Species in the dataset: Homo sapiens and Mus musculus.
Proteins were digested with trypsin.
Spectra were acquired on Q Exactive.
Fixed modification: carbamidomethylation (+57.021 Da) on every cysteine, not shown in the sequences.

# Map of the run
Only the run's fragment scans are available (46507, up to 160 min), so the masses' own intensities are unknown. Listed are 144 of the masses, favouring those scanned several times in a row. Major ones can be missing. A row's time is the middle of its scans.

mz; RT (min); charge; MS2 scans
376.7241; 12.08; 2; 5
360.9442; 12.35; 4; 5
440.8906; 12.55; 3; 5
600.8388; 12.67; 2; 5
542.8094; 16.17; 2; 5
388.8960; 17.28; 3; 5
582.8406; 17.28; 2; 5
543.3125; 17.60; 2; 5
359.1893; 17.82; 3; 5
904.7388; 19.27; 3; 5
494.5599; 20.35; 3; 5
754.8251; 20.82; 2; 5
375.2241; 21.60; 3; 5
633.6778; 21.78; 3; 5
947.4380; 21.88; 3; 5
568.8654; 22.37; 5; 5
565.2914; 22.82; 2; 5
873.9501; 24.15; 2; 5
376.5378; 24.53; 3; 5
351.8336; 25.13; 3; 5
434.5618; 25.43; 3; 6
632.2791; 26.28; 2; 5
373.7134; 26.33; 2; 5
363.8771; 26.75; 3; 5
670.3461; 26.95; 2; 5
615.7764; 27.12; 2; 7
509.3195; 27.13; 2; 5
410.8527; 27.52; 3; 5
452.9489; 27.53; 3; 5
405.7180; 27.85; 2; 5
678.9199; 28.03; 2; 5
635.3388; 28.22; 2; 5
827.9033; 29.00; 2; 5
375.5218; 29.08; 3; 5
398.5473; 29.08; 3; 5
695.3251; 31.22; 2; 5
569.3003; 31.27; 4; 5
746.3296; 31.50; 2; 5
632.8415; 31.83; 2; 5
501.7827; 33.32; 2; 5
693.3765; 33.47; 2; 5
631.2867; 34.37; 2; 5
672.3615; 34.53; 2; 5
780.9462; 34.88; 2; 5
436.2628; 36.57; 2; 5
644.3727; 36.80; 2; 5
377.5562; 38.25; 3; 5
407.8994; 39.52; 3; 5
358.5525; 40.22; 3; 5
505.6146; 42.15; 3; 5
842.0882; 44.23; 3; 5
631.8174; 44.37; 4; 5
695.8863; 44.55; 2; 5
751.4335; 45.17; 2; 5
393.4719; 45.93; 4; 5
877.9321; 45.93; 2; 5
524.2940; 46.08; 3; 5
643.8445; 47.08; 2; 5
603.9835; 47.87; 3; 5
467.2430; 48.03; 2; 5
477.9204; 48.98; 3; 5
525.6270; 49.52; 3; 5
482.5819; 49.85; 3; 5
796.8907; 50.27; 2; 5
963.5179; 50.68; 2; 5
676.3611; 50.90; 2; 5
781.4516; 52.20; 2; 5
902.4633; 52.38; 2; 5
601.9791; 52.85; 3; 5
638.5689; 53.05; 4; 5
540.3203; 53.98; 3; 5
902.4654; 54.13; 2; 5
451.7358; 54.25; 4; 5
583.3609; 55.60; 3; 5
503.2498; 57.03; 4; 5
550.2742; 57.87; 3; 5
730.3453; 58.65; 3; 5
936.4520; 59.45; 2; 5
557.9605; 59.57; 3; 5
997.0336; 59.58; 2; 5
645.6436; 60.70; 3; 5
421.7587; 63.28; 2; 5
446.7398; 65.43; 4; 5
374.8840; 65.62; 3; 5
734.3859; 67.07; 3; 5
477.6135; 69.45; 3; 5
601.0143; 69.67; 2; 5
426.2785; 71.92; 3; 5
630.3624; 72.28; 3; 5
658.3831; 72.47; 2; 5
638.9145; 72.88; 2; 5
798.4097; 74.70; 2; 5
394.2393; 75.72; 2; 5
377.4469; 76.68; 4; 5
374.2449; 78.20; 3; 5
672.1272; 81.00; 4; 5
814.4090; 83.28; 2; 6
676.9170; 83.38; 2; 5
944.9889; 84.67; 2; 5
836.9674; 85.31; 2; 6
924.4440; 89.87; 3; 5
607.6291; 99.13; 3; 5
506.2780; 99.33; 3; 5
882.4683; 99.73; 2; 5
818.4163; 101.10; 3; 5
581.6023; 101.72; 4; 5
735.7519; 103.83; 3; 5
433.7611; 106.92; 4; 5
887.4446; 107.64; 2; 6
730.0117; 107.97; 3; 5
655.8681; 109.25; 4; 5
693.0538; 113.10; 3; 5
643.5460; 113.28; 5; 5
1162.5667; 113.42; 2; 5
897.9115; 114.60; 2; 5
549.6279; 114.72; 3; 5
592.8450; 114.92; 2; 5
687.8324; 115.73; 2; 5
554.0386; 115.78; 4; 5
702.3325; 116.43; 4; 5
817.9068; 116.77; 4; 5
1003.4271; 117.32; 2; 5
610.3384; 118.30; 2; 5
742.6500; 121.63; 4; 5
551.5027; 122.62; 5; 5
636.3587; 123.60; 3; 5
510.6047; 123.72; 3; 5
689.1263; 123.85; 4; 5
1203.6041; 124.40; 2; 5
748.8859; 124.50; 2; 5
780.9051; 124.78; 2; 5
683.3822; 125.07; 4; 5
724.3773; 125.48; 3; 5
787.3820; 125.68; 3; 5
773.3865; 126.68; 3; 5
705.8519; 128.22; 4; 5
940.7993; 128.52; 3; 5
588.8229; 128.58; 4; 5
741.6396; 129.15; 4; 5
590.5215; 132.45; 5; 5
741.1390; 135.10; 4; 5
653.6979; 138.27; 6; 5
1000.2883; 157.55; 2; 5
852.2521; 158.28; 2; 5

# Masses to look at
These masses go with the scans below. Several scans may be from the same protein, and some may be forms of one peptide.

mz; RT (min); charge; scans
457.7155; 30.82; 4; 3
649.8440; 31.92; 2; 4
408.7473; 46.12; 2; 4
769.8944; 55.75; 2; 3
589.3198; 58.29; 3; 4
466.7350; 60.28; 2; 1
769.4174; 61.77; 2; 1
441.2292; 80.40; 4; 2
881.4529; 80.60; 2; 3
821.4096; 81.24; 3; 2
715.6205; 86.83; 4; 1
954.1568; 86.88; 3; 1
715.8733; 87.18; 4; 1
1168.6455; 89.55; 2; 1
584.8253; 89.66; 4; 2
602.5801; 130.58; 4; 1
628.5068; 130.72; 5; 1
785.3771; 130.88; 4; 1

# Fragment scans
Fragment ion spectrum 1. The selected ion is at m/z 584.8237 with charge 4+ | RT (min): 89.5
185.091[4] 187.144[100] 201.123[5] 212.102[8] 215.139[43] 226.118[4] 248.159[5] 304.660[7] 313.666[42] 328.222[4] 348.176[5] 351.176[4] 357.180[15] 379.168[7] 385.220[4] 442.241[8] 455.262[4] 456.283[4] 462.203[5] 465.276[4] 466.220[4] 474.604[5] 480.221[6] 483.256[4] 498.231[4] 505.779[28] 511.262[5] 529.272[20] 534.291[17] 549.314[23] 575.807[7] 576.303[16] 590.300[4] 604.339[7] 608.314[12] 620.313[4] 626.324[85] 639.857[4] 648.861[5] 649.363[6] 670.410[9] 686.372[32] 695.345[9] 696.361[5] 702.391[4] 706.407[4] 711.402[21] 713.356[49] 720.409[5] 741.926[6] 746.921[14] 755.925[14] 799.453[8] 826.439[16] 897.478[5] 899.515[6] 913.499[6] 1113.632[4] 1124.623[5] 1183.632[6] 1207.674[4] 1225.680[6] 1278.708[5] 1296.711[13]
Ranked matches:
#1 TILDKVKLDSPAGTALSPSGHTK: confident
Labelled peaks: 185.091: int(SP) | 187.144: a2 | 201.123: int(LS) | 215.139: b2 | 226.118: int(PAG) | 248.159: y2 | 304.660: y6-H2O^2 | 313.666: y6^2 | 328.222: b3 | 348.176: y7-H2O^2 | 357.180: y7^2 | 385.220: y3 | 442.241: y4 | 456.283: int(LDKV) | 480.221: int(PSGHT) | 511.262: y5-H2O | 529.272: y5 | 608.314: y6-H2O | 626.324: y6 | 670.410: b6 | 695.345: y7-H2O | 711.402: b14-H2O^2 | 713.356: y7 | 720.409: b14^2 | 746.921: b15-H2O^2 | 755.925: b15^2 | 826.439: y8 | 897.478: y9

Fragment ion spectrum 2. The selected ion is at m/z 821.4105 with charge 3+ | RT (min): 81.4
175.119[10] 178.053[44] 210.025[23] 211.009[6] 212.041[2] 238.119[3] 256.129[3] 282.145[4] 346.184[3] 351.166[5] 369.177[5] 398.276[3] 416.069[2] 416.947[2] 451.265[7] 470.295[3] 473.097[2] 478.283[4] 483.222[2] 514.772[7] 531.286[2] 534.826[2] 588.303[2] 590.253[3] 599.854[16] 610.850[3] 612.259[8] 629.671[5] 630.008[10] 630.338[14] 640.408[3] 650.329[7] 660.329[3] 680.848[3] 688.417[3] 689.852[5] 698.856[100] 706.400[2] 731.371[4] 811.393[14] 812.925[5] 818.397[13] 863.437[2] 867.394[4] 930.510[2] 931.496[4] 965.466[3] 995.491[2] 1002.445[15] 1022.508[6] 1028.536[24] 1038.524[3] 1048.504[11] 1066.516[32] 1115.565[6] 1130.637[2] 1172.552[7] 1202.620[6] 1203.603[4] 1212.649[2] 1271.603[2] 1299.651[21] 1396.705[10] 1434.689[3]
Ranked matches:
#1 KAPAGQEEPGTPPSSPLSAEQLDR: confident
Labelled peaks: 175.119: y1 | 238.119: int(PGT-H2O) | 256.129: int(PGT) | 282.145: int(PPS) | 369.177: int(PPSS) | 483.222: int(PAGQE) | 514.772: y9^2 | 531.286: y4 | 612.259: int(PAGQEE) | 650.329: y12^2 | 660.329: y5 | 689.852: y13-H2O^2 | 698.856: y13^2 | 731.371: y6 | 811.393: b8 | 818.397: y7 | 965.466: b10 | 1028.536: y9 | 1038.524: a11 | 1048.504: b11-H2O | 1066.516: b11 | 1115.565: y10 | 1299.651: y12 | 1396.705: y13 | 1434.689: b15

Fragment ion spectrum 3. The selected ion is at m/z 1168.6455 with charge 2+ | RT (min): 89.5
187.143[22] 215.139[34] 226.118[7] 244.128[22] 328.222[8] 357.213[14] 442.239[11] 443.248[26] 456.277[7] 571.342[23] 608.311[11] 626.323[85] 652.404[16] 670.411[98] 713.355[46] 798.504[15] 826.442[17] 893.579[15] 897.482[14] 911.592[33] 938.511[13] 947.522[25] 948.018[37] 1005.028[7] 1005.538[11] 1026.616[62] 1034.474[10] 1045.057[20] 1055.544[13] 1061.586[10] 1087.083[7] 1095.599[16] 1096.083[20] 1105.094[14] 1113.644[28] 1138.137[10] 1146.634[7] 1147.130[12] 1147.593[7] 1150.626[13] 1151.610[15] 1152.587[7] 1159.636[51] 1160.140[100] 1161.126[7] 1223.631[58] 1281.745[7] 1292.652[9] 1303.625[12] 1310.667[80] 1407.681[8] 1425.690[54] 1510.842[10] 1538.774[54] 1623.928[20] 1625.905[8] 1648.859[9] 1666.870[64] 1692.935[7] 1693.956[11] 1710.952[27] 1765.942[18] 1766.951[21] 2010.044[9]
The same neutral mass as scan 1, in a different charge state and at about the same time. Recurring here: that scan's b2, b3, b6, y4, y6, y7, y8 and y9.
Ranked matches:
#1 TILDKVKLDSPAGTALSPSGHTK: confident
Labelled peaks: 187.143: a2 | 215.139: b2 | 226.118: int(PAG) | 244.128: int(DK) | 328.222: b3 | 357.213: int(LDK) | 442.239: y4 | 443.248: b4 | 456.277: int(LDKV) | 571.342: b5 | 608.311: y6-H2O | 626.323: y6 | 652.404: b6-H2O | 670.411: b6 | 713.355: y7 | 798.504: b7 | 826.442: y8 | 893.579: b8-H2O | 897.482: y9 | 911.592: b8 | 938.511: y19-H2O^2 | 947.522: y19^2 | 948.018: b19^2 | 1005.028: y20^2 | 1005.538: y20^2 M+1 | 1026.616: b9 | 1045.057: b21^2 | 1055.544: y11 | 1061.586: y21^2 | 1087.083: b22-NH3^2 | 1095.599: b22^2 | 1113.644: b10 | 1159.636: parent-H2O^2 | 1160.140: parent-NH3^2 | 1223.631: y13 | 1281.745: b12 | 1292.652: y14-H2O | 1310.667: y14 | 1407.681: y15-H2O | 1425.690: y15 | 1510.842: b15 | 1538.774: y16 | 1623.928: b16 | 1648.859: y17-H2O | 1666.870: y17 | 1692.935: b17-H2O | 1710.952: b17 | 1765.942: y18 | 1766.951: y18 M+1

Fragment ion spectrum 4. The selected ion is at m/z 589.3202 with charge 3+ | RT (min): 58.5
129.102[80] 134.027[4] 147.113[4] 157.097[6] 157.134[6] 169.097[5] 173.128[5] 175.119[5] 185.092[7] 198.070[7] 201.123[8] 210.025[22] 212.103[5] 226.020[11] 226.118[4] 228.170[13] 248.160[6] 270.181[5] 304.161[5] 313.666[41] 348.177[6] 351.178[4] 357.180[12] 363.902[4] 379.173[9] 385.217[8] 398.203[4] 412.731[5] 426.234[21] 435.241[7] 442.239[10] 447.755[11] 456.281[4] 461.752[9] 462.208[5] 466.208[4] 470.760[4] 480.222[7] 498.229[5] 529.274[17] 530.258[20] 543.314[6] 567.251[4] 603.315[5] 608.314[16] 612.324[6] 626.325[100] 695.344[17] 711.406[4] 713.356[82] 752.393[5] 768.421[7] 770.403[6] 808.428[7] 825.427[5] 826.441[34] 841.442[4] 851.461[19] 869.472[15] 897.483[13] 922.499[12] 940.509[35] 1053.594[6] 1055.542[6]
Compared with scan 1, the neutral mass is about 570.33 Da lighter. Shared peaks include scan 1's y4, y5, y6, y6^2, y7, y7^2, y8 and y9. Shifted by that mass, divided by the ion's charge: that scan's b14^2 to 435.241 (b9^2 here), b15^2 to 470.760 (b10^2 here).
Ranked matches:
#1 VKLDSPAGTALSPSGHTK: confident
Labelled peaks: 129.102: y1-H2O | 147.113: y1 | 157.097: int(SP-CO) | 169.097: int(PA) | 173.128: int(LS-CO) | 185.092: int(SP) | 201.123: int(LS) | 226.118: int(PAG) | 228.170: b2 | 248.160: y2 | 313.666: y6^2 | 348.177: y7-H2O^2 | 357.180: y7^2 | 379.173: int(PSGH) | 385.217: y3 | 398.203: int(PAGTA) | 426.234: b9-H2O^2 | 435.241: b9^2 | 442.239: y4 | 456.281: b4 | 461.752: b10-H2O^2 | 470.760: b10^2 | 480.222: int(PSGHT) | 529.274: y5 | 543.314: b5 | 603.315: y13-H2O^2 | 608.314: y6-H2O | 612.324: y13^2 | 626.325: y6 | 695.344: y7-H2O | 711.406: b7 | 713.356: y7 | 768.421: b8 | 808.428: y8-H2O | 825.427: y17-NH3^2 | 826.441: y8 | 851.461: b9-H2O | 869.472: b9 | 897.483: y9 | 922.499: b10-H2O | 940.509: b10 | 1053.594: b11 | 1055.542: y11

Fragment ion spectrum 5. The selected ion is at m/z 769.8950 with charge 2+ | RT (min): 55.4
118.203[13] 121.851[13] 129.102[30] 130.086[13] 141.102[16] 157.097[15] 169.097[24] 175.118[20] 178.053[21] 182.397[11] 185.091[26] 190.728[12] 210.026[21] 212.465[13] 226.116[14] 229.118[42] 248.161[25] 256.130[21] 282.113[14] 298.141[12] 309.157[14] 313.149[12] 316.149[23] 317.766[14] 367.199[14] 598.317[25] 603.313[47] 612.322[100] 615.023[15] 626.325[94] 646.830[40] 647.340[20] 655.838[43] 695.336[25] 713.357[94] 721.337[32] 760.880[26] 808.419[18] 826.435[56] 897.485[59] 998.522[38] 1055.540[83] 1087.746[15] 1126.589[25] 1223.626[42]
Relative to scan 4, this peptide measures about 227.16 Da lighter. Shared peaks include scan 4's y2, y6, y9, y11 and y13^2. Moved by the same mass: scan 4's b4 to 229.118 (b2 here), b5 to 316.149 (b3 here), b10 to 713.357 (b8 here), b11 to 826.435 (b9 here).
Ranked matches:
#1 LDSPAGTALSPSGHTK: confident
Labelled peaks: 129.102: y1-H2O | 130.086: y1-NH3 | 141.102: int(PA-CO) | 157.097: int(SP-CO) | 169.097: int(PA) | 185.091: int(SP) | 226.116: int(PAG) | 229.118: b2 | 248.161: y2 | 256.130: int(SPA) | 298.141: b3-H2O | 313.149: int(SPAG) | 316.149: b3 | 603.313: y13-H2O^2 | 612.322: y13^2 | 626.325: y6 | 646.830: y14-H2O^2 | 655.838: y14^2 | 695.336: b8-H2O | 713.357: b8 | 760.880: parent-H2O^2 | 808.419: b9-H2O | 826.435: b9 | 897.485: y9 | 998.522: y10 | 1055.540: y11 | 1126.589: y12 | 1223.626: y13

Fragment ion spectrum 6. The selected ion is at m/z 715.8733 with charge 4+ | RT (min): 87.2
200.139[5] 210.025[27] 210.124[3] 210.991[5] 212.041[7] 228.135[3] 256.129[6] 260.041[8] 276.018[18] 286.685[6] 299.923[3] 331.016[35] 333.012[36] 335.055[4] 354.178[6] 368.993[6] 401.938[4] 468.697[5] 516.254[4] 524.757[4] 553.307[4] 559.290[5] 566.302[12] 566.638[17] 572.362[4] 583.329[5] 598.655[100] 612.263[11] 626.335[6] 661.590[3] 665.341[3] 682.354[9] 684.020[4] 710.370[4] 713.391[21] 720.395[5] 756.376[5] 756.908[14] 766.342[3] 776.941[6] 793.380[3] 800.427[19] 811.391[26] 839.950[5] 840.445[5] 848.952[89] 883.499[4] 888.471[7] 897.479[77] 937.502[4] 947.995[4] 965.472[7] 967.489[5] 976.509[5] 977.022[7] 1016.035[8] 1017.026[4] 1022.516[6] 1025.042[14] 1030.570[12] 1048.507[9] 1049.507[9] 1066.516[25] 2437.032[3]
Ranked matches:
#1 KAPAGQEEPGTPPSSPLSAEQLDRIQR at M+1: fairly confident
Labelled peaks: 200.139: b2 | 256.129: int(PGT) | 286.685: y4^2 | 354.178: int(PAGQ) | 524.757: b11-H2O^2 | 553.307: b6 | 566.302: y15^3 | 566.638: y15^3 M+1 | 572.362: y4 | 598.655: y16^3 | 612.263: int(PAGQEE) | 682.354: b7 | 713.391: y12^2 | 756.908: y13^2 | 793.380: b8-H2O | 800.427: y14^2 | 811.391: b8 | 839.950: y15-H2O^2 | 840.445: y15-NH3^2 | 848.952: y15^2 | 888.471: y16-H2O^2 | 897.479: y16^2 | 947.995: y17^2 | 965.472: b10 | 976.509: y18^2 | 1016.035: y19-H2O^2 | 1025.042: y19^2 | 1048.507: b11-H2O | 1049.507: b11-H2O M+1 | 1066.516: b11

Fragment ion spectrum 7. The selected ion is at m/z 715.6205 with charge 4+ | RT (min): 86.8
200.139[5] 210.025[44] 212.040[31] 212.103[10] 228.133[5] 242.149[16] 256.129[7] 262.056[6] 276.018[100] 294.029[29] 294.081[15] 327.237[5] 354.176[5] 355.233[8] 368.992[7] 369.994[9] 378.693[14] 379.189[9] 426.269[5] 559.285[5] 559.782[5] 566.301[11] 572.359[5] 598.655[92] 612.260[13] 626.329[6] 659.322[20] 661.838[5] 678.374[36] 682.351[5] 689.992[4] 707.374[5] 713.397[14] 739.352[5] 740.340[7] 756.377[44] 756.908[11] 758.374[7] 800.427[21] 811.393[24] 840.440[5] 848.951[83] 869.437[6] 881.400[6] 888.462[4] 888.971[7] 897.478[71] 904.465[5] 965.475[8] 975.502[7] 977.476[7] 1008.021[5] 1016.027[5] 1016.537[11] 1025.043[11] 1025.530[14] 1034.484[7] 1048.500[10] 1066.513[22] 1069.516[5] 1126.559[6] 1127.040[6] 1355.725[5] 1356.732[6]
Relative to scan 2, this peptide measures about 397.24 Da heavier. Recurring here: that scan's b8, b10 and b11. Shifted by that mass, divided by the ion's charge: scan 2's y1 to 572.359 (y4 here), y9^2 to 713.397 (y12^2 here), y12^2 to 848.951 (y15^2 here), y13^2 to 897.478 (y16^2 here).
Ranked matches:
#1 KAPAGQEEPGTPPSSPLSAEQLDRIQR: fairly confident
Labelled peaks: 200.139: b2 | 242.149: int(QL) | 256.129: int(PGT) | 354.176: int(PAGQ) | 566.301: y15^3 | 572.359: y4 | 598.655: y16^3 | 612.260: int(PAGQEE) | 682.351: b7 | 713.397: y12^2 | 756.908: y13^2 | 800.427: y14^2 | 811.393: b8 | 840.440: y15-NH3^2 | 848.951: y15^2 | 888.971: y16-NH3^2 | 897.478: y16^2 | 965.475: b10 | 1016.027: y19-H2O^2 | 1016.537: y19-H2O^2 M+1 | 1025.043: y19^2 | 1048.500: b11-H2O | 1066.513: b11

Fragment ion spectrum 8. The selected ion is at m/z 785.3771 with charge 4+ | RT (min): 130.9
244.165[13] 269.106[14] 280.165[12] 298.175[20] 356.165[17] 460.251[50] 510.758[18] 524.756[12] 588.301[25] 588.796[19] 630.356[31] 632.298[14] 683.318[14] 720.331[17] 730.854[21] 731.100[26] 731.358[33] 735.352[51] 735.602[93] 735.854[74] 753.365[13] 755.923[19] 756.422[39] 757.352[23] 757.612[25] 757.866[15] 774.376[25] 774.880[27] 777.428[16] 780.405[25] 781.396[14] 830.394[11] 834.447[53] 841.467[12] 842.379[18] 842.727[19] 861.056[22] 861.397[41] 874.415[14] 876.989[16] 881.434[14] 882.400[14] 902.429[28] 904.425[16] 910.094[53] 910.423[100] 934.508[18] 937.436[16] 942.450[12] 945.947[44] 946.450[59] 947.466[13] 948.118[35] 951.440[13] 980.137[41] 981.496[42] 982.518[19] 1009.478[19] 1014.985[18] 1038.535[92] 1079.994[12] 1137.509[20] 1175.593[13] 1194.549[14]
Ranked matches:
#1 ISPLFGHLDMHSGAQSGPMHGFGFGLPTSR: fairly confident
Labelled peaks: 280.165: b3-H2O | 298.175: b3 | 460.251: y4 | 510.758: y10-H2O^2 | 588.301: y11^2 | 630.356: y6 | 720.331: y21^3 | 730.854: y14^2 | 731.358: y14^2 M+1 | 735.352: y28^4 | 735.602: y28^4 M+1 | 735.854: y28^4 M+2 | 774.376: y15^2 | 774.880: y15^2 M+1 | 777.428: y7 | 834.447: y8 | 861.056: y25^3 | 861.397: y25^3 M+1 | 902.429: y18^2 | 910.094: y26^3 | 910.423: y26^3 M+1 | 937.436: y19-NH3^2 | 945.947: y19^2 | 946.450: y19^2 M+1 | 980.137: y28^3 | 981.496: y9 | 1038.535: y10 | 1079.994: y21^2 | 1137.509: y22^2 | 1175.593: y11

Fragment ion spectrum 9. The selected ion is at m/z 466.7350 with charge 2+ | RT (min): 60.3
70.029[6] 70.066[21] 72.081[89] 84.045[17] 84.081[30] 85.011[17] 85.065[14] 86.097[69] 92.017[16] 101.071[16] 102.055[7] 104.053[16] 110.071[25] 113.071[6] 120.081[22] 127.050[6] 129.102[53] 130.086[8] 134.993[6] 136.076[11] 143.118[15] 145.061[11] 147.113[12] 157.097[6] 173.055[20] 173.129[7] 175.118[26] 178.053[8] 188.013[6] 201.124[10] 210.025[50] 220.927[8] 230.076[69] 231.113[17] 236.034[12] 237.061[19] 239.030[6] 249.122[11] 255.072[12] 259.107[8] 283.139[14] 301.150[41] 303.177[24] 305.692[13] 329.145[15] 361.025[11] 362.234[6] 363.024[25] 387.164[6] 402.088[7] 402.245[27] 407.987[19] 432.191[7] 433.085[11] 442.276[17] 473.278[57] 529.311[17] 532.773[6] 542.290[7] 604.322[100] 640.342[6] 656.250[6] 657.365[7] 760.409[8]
Ranked matches:
#1 N[Deamidated]GGVMAVGAR: confident
Labelled peaks: 72.081: immonium V | 104.053: immonium M | 145.061: a2 | 173.055: b2 | 175.118: y1 | 230.076: b3 | 301.150: a4 | 303.177: y3 | 329.145: b4 | 402.245: y4 | 473.278: y5 | 604.322: y6 | 760.409: y8

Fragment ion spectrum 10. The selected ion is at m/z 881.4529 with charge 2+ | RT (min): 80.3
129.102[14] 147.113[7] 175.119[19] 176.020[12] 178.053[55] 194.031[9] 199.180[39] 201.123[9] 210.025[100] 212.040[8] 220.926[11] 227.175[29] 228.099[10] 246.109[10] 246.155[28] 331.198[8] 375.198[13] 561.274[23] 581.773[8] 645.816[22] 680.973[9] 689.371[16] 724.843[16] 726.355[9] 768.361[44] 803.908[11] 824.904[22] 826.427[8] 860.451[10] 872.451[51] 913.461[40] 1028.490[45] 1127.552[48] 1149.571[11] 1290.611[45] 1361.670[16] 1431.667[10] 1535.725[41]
Ranked matches:
#1 LLSSAYVDSHKWEAR: confident
Labelled peaks: 175.119: y1 | 199.180: a2 | 201.123: int(LS) | 227.175: b2 | 228.099: int(SSA-H2O) | 246.109: int(SSA) | 246.155: y2 | 375.198: y3 | 561.274: y4 | 645.816: y10^2 | 689.371: y5 | 724.843: y12^2 | 768.361: y13^2 | 824.904: y14^2 | 826.427: y6 | 872.451: parent-H2O^2 | 913.461: y7 | 1028.490: y8 | 1127.552: y9 | 1290.611: y10 | 1361.670: y11 | 1431.667: y12-NH3 | 1535.725: y13

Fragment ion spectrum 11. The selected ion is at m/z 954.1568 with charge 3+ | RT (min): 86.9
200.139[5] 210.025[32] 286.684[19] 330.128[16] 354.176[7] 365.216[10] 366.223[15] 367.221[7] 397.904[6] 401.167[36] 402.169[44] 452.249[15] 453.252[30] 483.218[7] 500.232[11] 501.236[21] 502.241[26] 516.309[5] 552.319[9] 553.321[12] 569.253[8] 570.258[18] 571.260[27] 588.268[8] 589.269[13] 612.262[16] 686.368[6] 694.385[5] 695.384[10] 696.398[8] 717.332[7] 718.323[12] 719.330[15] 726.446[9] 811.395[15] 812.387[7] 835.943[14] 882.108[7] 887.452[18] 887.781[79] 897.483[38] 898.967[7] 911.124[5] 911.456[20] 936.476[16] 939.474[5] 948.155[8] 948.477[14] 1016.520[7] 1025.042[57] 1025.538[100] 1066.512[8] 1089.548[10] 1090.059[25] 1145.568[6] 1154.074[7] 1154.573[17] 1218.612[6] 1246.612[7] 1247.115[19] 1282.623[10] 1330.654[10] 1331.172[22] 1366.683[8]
Ranked matches:
#1 KAPAGQEEPGTPPSSPLSAEQLDRIQR at M+1: doubtful
#2 KAPAGQEEPGTPPSSPLSAEQ[Deamidated]LDRIQR: doubtful
#3 KAPAGQ[Deamidated]EEPGTPPSSPLSAEQLDRIQR: doubtful
Labelled peaks (first sequence): 200.139: b2 | 286.684: y4^2 | 811.395: b8 | 897.483: y16^2 | 911.124: y26^3 | 911.456: y26^3 M+1 | 939.474: y17-NH3^2 | 948.155: parent-NH3^3 | 1016.520: y19-NH3^2 | 1025.042: y19^2 | 1025.538: y19^2 M+1 | 1066.512: b11 | 1089.548: y20^2 | 1090.059: y20^2 M+1 | 1145.568: b12-H2O | 1154.074: y21^2 | 1154.573: y21^2 M+1 | 1246.612: y23^2 | 1247.115: y23^2 M+1 | 1330.654: y25^2

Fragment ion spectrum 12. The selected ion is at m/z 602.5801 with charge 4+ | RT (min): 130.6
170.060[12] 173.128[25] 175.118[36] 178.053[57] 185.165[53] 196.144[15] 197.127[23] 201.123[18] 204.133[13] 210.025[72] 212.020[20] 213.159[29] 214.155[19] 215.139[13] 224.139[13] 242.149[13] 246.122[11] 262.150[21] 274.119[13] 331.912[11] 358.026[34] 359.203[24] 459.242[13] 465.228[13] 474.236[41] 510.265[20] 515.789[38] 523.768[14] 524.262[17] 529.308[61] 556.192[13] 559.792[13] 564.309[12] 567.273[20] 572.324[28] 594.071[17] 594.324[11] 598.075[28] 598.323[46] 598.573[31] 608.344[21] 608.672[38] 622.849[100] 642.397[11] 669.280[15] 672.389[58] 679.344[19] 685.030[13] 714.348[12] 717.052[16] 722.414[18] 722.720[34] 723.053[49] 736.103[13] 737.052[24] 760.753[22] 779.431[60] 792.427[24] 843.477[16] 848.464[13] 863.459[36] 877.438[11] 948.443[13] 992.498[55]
Ranked matches:
#1 QLLDDHKDVVTLLAEGLRESR: confident
Labelled peaks: 173.128: int(VT-CO) | 175.118: y1 | 197.127: int(TL-H2O) | 201.123: int(VT) | 214.155: a2 | 215.139: int(TL) | 224.139: b2-H2O | 242.149: b2 | 262.150: y2 | 359.203: y6^2 | 459.242: y8^2 | 474.236: b8-H2O^2 | 515.789: y9^2 | 523.768: b9-H2O^2 | 524.262: b9-NH3^2 | 564.309: b15^3 | 567.273: b5-H2O | 572.324: y10^2 | 598.075: parent-H2O^4 | 598.323: parent-NH3^4 | 598.573: parent-NH3^4 M+1 | 608.344: y16^3 | 622.849: y11^2 | 672.389: y12^2 | 685.030: y18^3 | 722.720: y19^3 | 723.053: y19^3 M+1 | 779.431: y14^2 | 843.477: y15^2 | 948.443: b8-NH3

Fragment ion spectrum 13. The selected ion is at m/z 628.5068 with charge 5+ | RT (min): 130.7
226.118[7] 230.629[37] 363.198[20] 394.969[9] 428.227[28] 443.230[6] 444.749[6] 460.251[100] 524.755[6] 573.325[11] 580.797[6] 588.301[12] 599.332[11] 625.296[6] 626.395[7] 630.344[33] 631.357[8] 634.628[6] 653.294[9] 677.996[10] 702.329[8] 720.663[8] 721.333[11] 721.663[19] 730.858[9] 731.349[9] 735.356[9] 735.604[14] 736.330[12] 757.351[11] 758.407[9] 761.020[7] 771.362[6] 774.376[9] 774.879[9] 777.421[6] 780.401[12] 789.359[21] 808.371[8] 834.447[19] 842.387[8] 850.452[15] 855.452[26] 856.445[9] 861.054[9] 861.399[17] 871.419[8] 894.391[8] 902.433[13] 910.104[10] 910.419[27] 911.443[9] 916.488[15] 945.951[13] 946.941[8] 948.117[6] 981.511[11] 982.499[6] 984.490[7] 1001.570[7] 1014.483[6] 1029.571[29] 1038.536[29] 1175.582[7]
The same neutral mass as scan 8, in a different charge state and at about the same time. The peaks in common include scan 8's y10, y11, y11^2, y14^2, y15^2, y18^2, y19^2 and y25^3.
Ranked matches:
#1 ISPLFGHLDMHSGAQSGPMHGFGFGLPTSR: confident
Labelled peaks: 230.629: y4^2 | 363.198: y3 | 443.230: y4-NH3 | 460.251: y4 | 573.325: y5 | 588.301: y11^2 | 730.858: y14^2 | 774.376: y15^2 | 774.879: y15^2 M+1 | 777.421: y7 | 834.447: y8 | 861.054: y25^3 | 902.433: y18^2 | 945.951: y19^2 | 981.511: y9 | 1014.483: y20^2 | 1038.536: y10 | 1175.582: y11

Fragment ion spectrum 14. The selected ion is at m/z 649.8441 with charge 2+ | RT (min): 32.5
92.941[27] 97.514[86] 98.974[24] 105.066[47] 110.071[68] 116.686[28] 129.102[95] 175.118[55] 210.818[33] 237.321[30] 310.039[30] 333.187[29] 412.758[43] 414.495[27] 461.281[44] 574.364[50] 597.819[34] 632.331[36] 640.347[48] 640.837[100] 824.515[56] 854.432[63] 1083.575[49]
Ranked matches:
#1 SQDGSHLLKSAR: confident
Labelled peaks: 110.071: immonium H | 175.118: y1 | 333.187: y3 | 412.758: y7^2 | 461.281: y4 | 574.364: y5 | 640.837: parent-H2O^2 | 824.515: y7 | 1083.575: y10

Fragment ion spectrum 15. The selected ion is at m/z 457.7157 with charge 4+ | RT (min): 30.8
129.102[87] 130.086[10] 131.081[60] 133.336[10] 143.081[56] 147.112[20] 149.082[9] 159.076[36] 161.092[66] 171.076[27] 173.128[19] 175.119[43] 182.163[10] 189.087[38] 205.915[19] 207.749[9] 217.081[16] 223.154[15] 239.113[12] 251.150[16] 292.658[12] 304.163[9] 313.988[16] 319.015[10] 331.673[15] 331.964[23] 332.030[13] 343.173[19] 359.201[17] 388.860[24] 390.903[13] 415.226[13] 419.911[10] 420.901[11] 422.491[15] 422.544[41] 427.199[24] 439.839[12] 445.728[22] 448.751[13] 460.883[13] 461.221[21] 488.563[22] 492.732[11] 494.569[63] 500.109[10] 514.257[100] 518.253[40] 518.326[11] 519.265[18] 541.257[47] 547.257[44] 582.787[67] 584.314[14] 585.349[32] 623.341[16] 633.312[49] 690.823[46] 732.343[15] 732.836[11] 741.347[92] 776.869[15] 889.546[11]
Ranked matches:
#1 STSATDTHHVEMARER: confident
Labelled peaks: 131.081: int(SA-CO) | 159.076: int(SA) | 161.092: a2 | 171.076: b2-H2O | 175.119: y1 | 189.087: b2 | 217.081: int(TD) | 239.113: int(TH) | 304.163: y2 | 331.673: y5^2 | 343.173: y8^3 | 388.860: y9^3 | 422.544: y10^3 | 445.728: y7^2 | 460.883: y11^3 | 461.221: y11^3 M+1 | 494.569: y12^3 | 514.257: y8^2 | 547.257: y14^3 | 582.787: y9^2 | 633.312: y10^2 | 690.823: y11^2 | 732.343: y12-H2O^2 | 732.836: y12-NH3^2 | 741.347: y12^2 | 776.869: y13^2

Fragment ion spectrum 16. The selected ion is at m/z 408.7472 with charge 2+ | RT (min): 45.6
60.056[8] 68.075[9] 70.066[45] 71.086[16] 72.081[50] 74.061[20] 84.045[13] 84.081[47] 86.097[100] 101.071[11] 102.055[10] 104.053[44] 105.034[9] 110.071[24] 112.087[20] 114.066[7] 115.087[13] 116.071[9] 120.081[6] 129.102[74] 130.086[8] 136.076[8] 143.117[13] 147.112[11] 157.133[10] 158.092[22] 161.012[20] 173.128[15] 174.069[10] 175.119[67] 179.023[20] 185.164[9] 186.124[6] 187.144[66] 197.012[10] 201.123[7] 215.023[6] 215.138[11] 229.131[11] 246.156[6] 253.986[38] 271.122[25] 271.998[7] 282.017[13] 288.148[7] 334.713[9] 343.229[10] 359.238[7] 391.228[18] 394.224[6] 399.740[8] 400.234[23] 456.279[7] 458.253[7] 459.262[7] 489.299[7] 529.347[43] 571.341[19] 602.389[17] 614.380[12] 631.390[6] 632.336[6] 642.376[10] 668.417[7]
Ranked matches:
#1 MRGLLAR: tentative
#2 MRAVLAR: tentative
Another sequence also explains some of the peaks.
Labelled peaks (first sequence): 86.097: immonium L/I | 104.053: immonium M | 112.087: immonium R-NH3 | 158.092: y1-NH3 | 175.119: y1 | 229.131: y2-NH3 | 246.156: y2 | 271.122: b2-NH3 | 288.148: b2 | 334.713: y6-NH3^2 | 343.229: y6^2 | 359.238: y3 | 399.740: parent-H2O^2 | 400.234: parent-NH3^2 | 458.253: b4 | 529.347: y5 | 571.341: b5 | 614.380: a6 | 642.376: b6 | 668.417: y6-NH3

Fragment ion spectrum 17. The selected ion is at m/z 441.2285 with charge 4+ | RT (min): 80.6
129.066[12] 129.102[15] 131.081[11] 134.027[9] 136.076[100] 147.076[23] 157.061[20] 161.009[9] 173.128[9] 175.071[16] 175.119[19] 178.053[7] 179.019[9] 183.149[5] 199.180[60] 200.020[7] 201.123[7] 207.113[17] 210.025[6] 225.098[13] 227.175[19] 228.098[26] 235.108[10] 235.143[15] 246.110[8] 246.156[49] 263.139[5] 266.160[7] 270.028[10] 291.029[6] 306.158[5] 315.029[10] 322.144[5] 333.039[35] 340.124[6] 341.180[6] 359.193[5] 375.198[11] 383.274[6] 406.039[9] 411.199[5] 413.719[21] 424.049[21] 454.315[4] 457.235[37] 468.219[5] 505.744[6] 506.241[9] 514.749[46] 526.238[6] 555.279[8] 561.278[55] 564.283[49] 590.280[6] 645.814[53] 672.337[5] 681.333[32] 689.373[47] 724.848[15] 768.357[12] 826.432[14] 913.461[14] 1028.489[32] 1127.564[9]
Same neutral mass as scan 10, in a different charge state and at about the same time. Shared peaks include that scan's y4, y5, y6, y7, y8, y9, y10^2 and y12^2.
Ranked matches:
#1 LLSSAYVDSHKWEAR: confident
Labelled peaks: 136.076: immonium Y | 147.076: int(SS-CO) | 157.061: int(SS-H2O) | 173.128: int(LS-CO) | 175.071: int(SS) | 175.119: y1 | 199.180: a2 | 201.123: int(LS) | 207.113: int(AY-CO) | 225.098: int(SH) | 227.175: b2 | 228.098: int(SSA-H2O) | 235.108: int(AY) | 235.143: int(YV-CO) | 246.110: int(SSA) | 246.156: y2 | 263.139: int(YV) | 266.160: int(HK) | 340.124: int(DSH) | 359.193: int(LSSA) | 375.198: y3 | 413.719: y6^2 | 457.235: y7^2 | 468.219: int(DSHK) | 505.744: y8-H2O^2 | 514.749: y8^2 | 555.279: y9-H2O^2 | 561.278: y4 | 564.283: y9^2 | 645.814: y10^2 | 681.333: y11^2 | 689.373: y5 | 724.848: y12^2 | 826.432: y6 | 913.461: y7 | 1028.489: y8 | 1127.564: y9

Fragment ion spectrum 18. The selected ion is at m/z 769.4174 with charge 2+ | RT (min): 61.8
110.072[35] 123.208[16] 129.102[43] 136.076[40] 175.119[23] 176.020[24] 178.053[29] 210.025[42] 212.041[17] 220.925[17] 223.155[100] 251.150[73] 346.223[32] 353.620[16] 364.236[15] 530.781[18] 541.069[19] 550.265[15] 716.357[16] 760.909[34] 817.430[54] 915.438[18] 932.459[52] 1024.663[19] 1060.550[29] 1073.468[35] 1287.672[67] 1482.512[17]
Ranked matches:
#1 HILNKN[Deamidated]GGVMAVGAR: fairly confident
Labelled peaks: 110.072: immonium H | 175.119: y1 | 223.155: a2 | 251.150: b2 | 346.223: b3-H2O | 364.236: b3 | 530.781: y11^2 | 760.909: parent-NH3^2 | 817.430: y9 | 915.438: y10-NH3 | 932.459: y10 | 1060.550: y11 | 1287.672: y13

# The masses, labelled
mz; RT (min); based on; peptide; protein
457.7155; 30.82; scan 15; STSATDTHHVEMARER; BCKDK
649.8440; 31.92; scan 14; SQDGSHLLKSAR; BCKDK
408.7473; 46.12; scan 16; MRGLLAR (uncertain); COX6C, if the peptide is right
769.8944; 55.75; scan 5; LDSPAGTALSPSGHTK; PYCR1
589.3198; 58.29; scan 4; VKLDSPAGTALSPSGHTK; PYCR1
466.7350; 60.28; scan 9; N[Deamidated]GGVMAVGAR; TACO1
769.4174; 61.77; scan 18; HILNKN[Deamidated]GGVMAVGAR; TACO1
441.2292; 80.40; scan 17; LLSSAYVDSHKWEAR; MRPS27
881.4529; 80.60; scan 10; LLSSAYVDSHKWEAR; MRPS27
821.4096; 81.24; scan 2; KAPAGQEEPGTPPSSPLSAEQLDR; UNG
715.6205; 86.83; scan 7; KAPAGQEEPGTPPSSPLSAEQLDRIQR; UNG
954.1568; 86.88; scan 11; KAPAGQEEPGTPPSSPLSAEQLDRIQR at M+1 (only a guess); UNG, if the peptide is right
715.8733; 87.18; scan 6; KAPAGQEEPGTPPSSPLSAEQLDRIQR at M+1; UNG
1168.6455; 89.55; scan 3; TILDKVKLDSPAGTALSPSGHTK; PYCR1
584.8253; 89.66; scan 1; TILDKVKLDSPAGTALSPSGHTK; PYCR1
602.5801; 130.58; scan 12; QLLDDHKDVVTLLAEGLRESR; BCKDK
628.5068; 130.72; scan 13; ISPLFGHLDMHSGAQSGPMHGFGFGLPTSR; BCKDK
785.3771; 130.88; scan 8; ISPLFGHLDMHSGAQSGPMHGFGFGLPTSR; BCKDK

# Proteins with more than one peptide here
- Scans 1, 3, 4 and 5: 3 peptides of Pyrroline-5-carboxylate reductase 1, mitochondrial (PYCR1, P32322). These scans cover residues 285-307 of its 319 residues.
- Scans 2, 6 and 7: 2 peptides of Uracil-DNA glycosylase (UNG, P13051). These scans cover residues 50-76 of its 313 residues. Scan 11 may belong here too.
- Scans 8, 12, 13, 14 and 15: 4 peptides of Branched-chain alpha-ketoacid dehydrogenase kinase (BCKDK, O14874). These scans cover residues 31-46, 81-92, 157-177 and 345-374 of its 412 residues.
- Scans 9 and 18: 2 peptides of Translational activator of cytochrome c oxidase 1 (TACO1, Q9BSH4). These scans cover residues 166-180 of its 297 residues.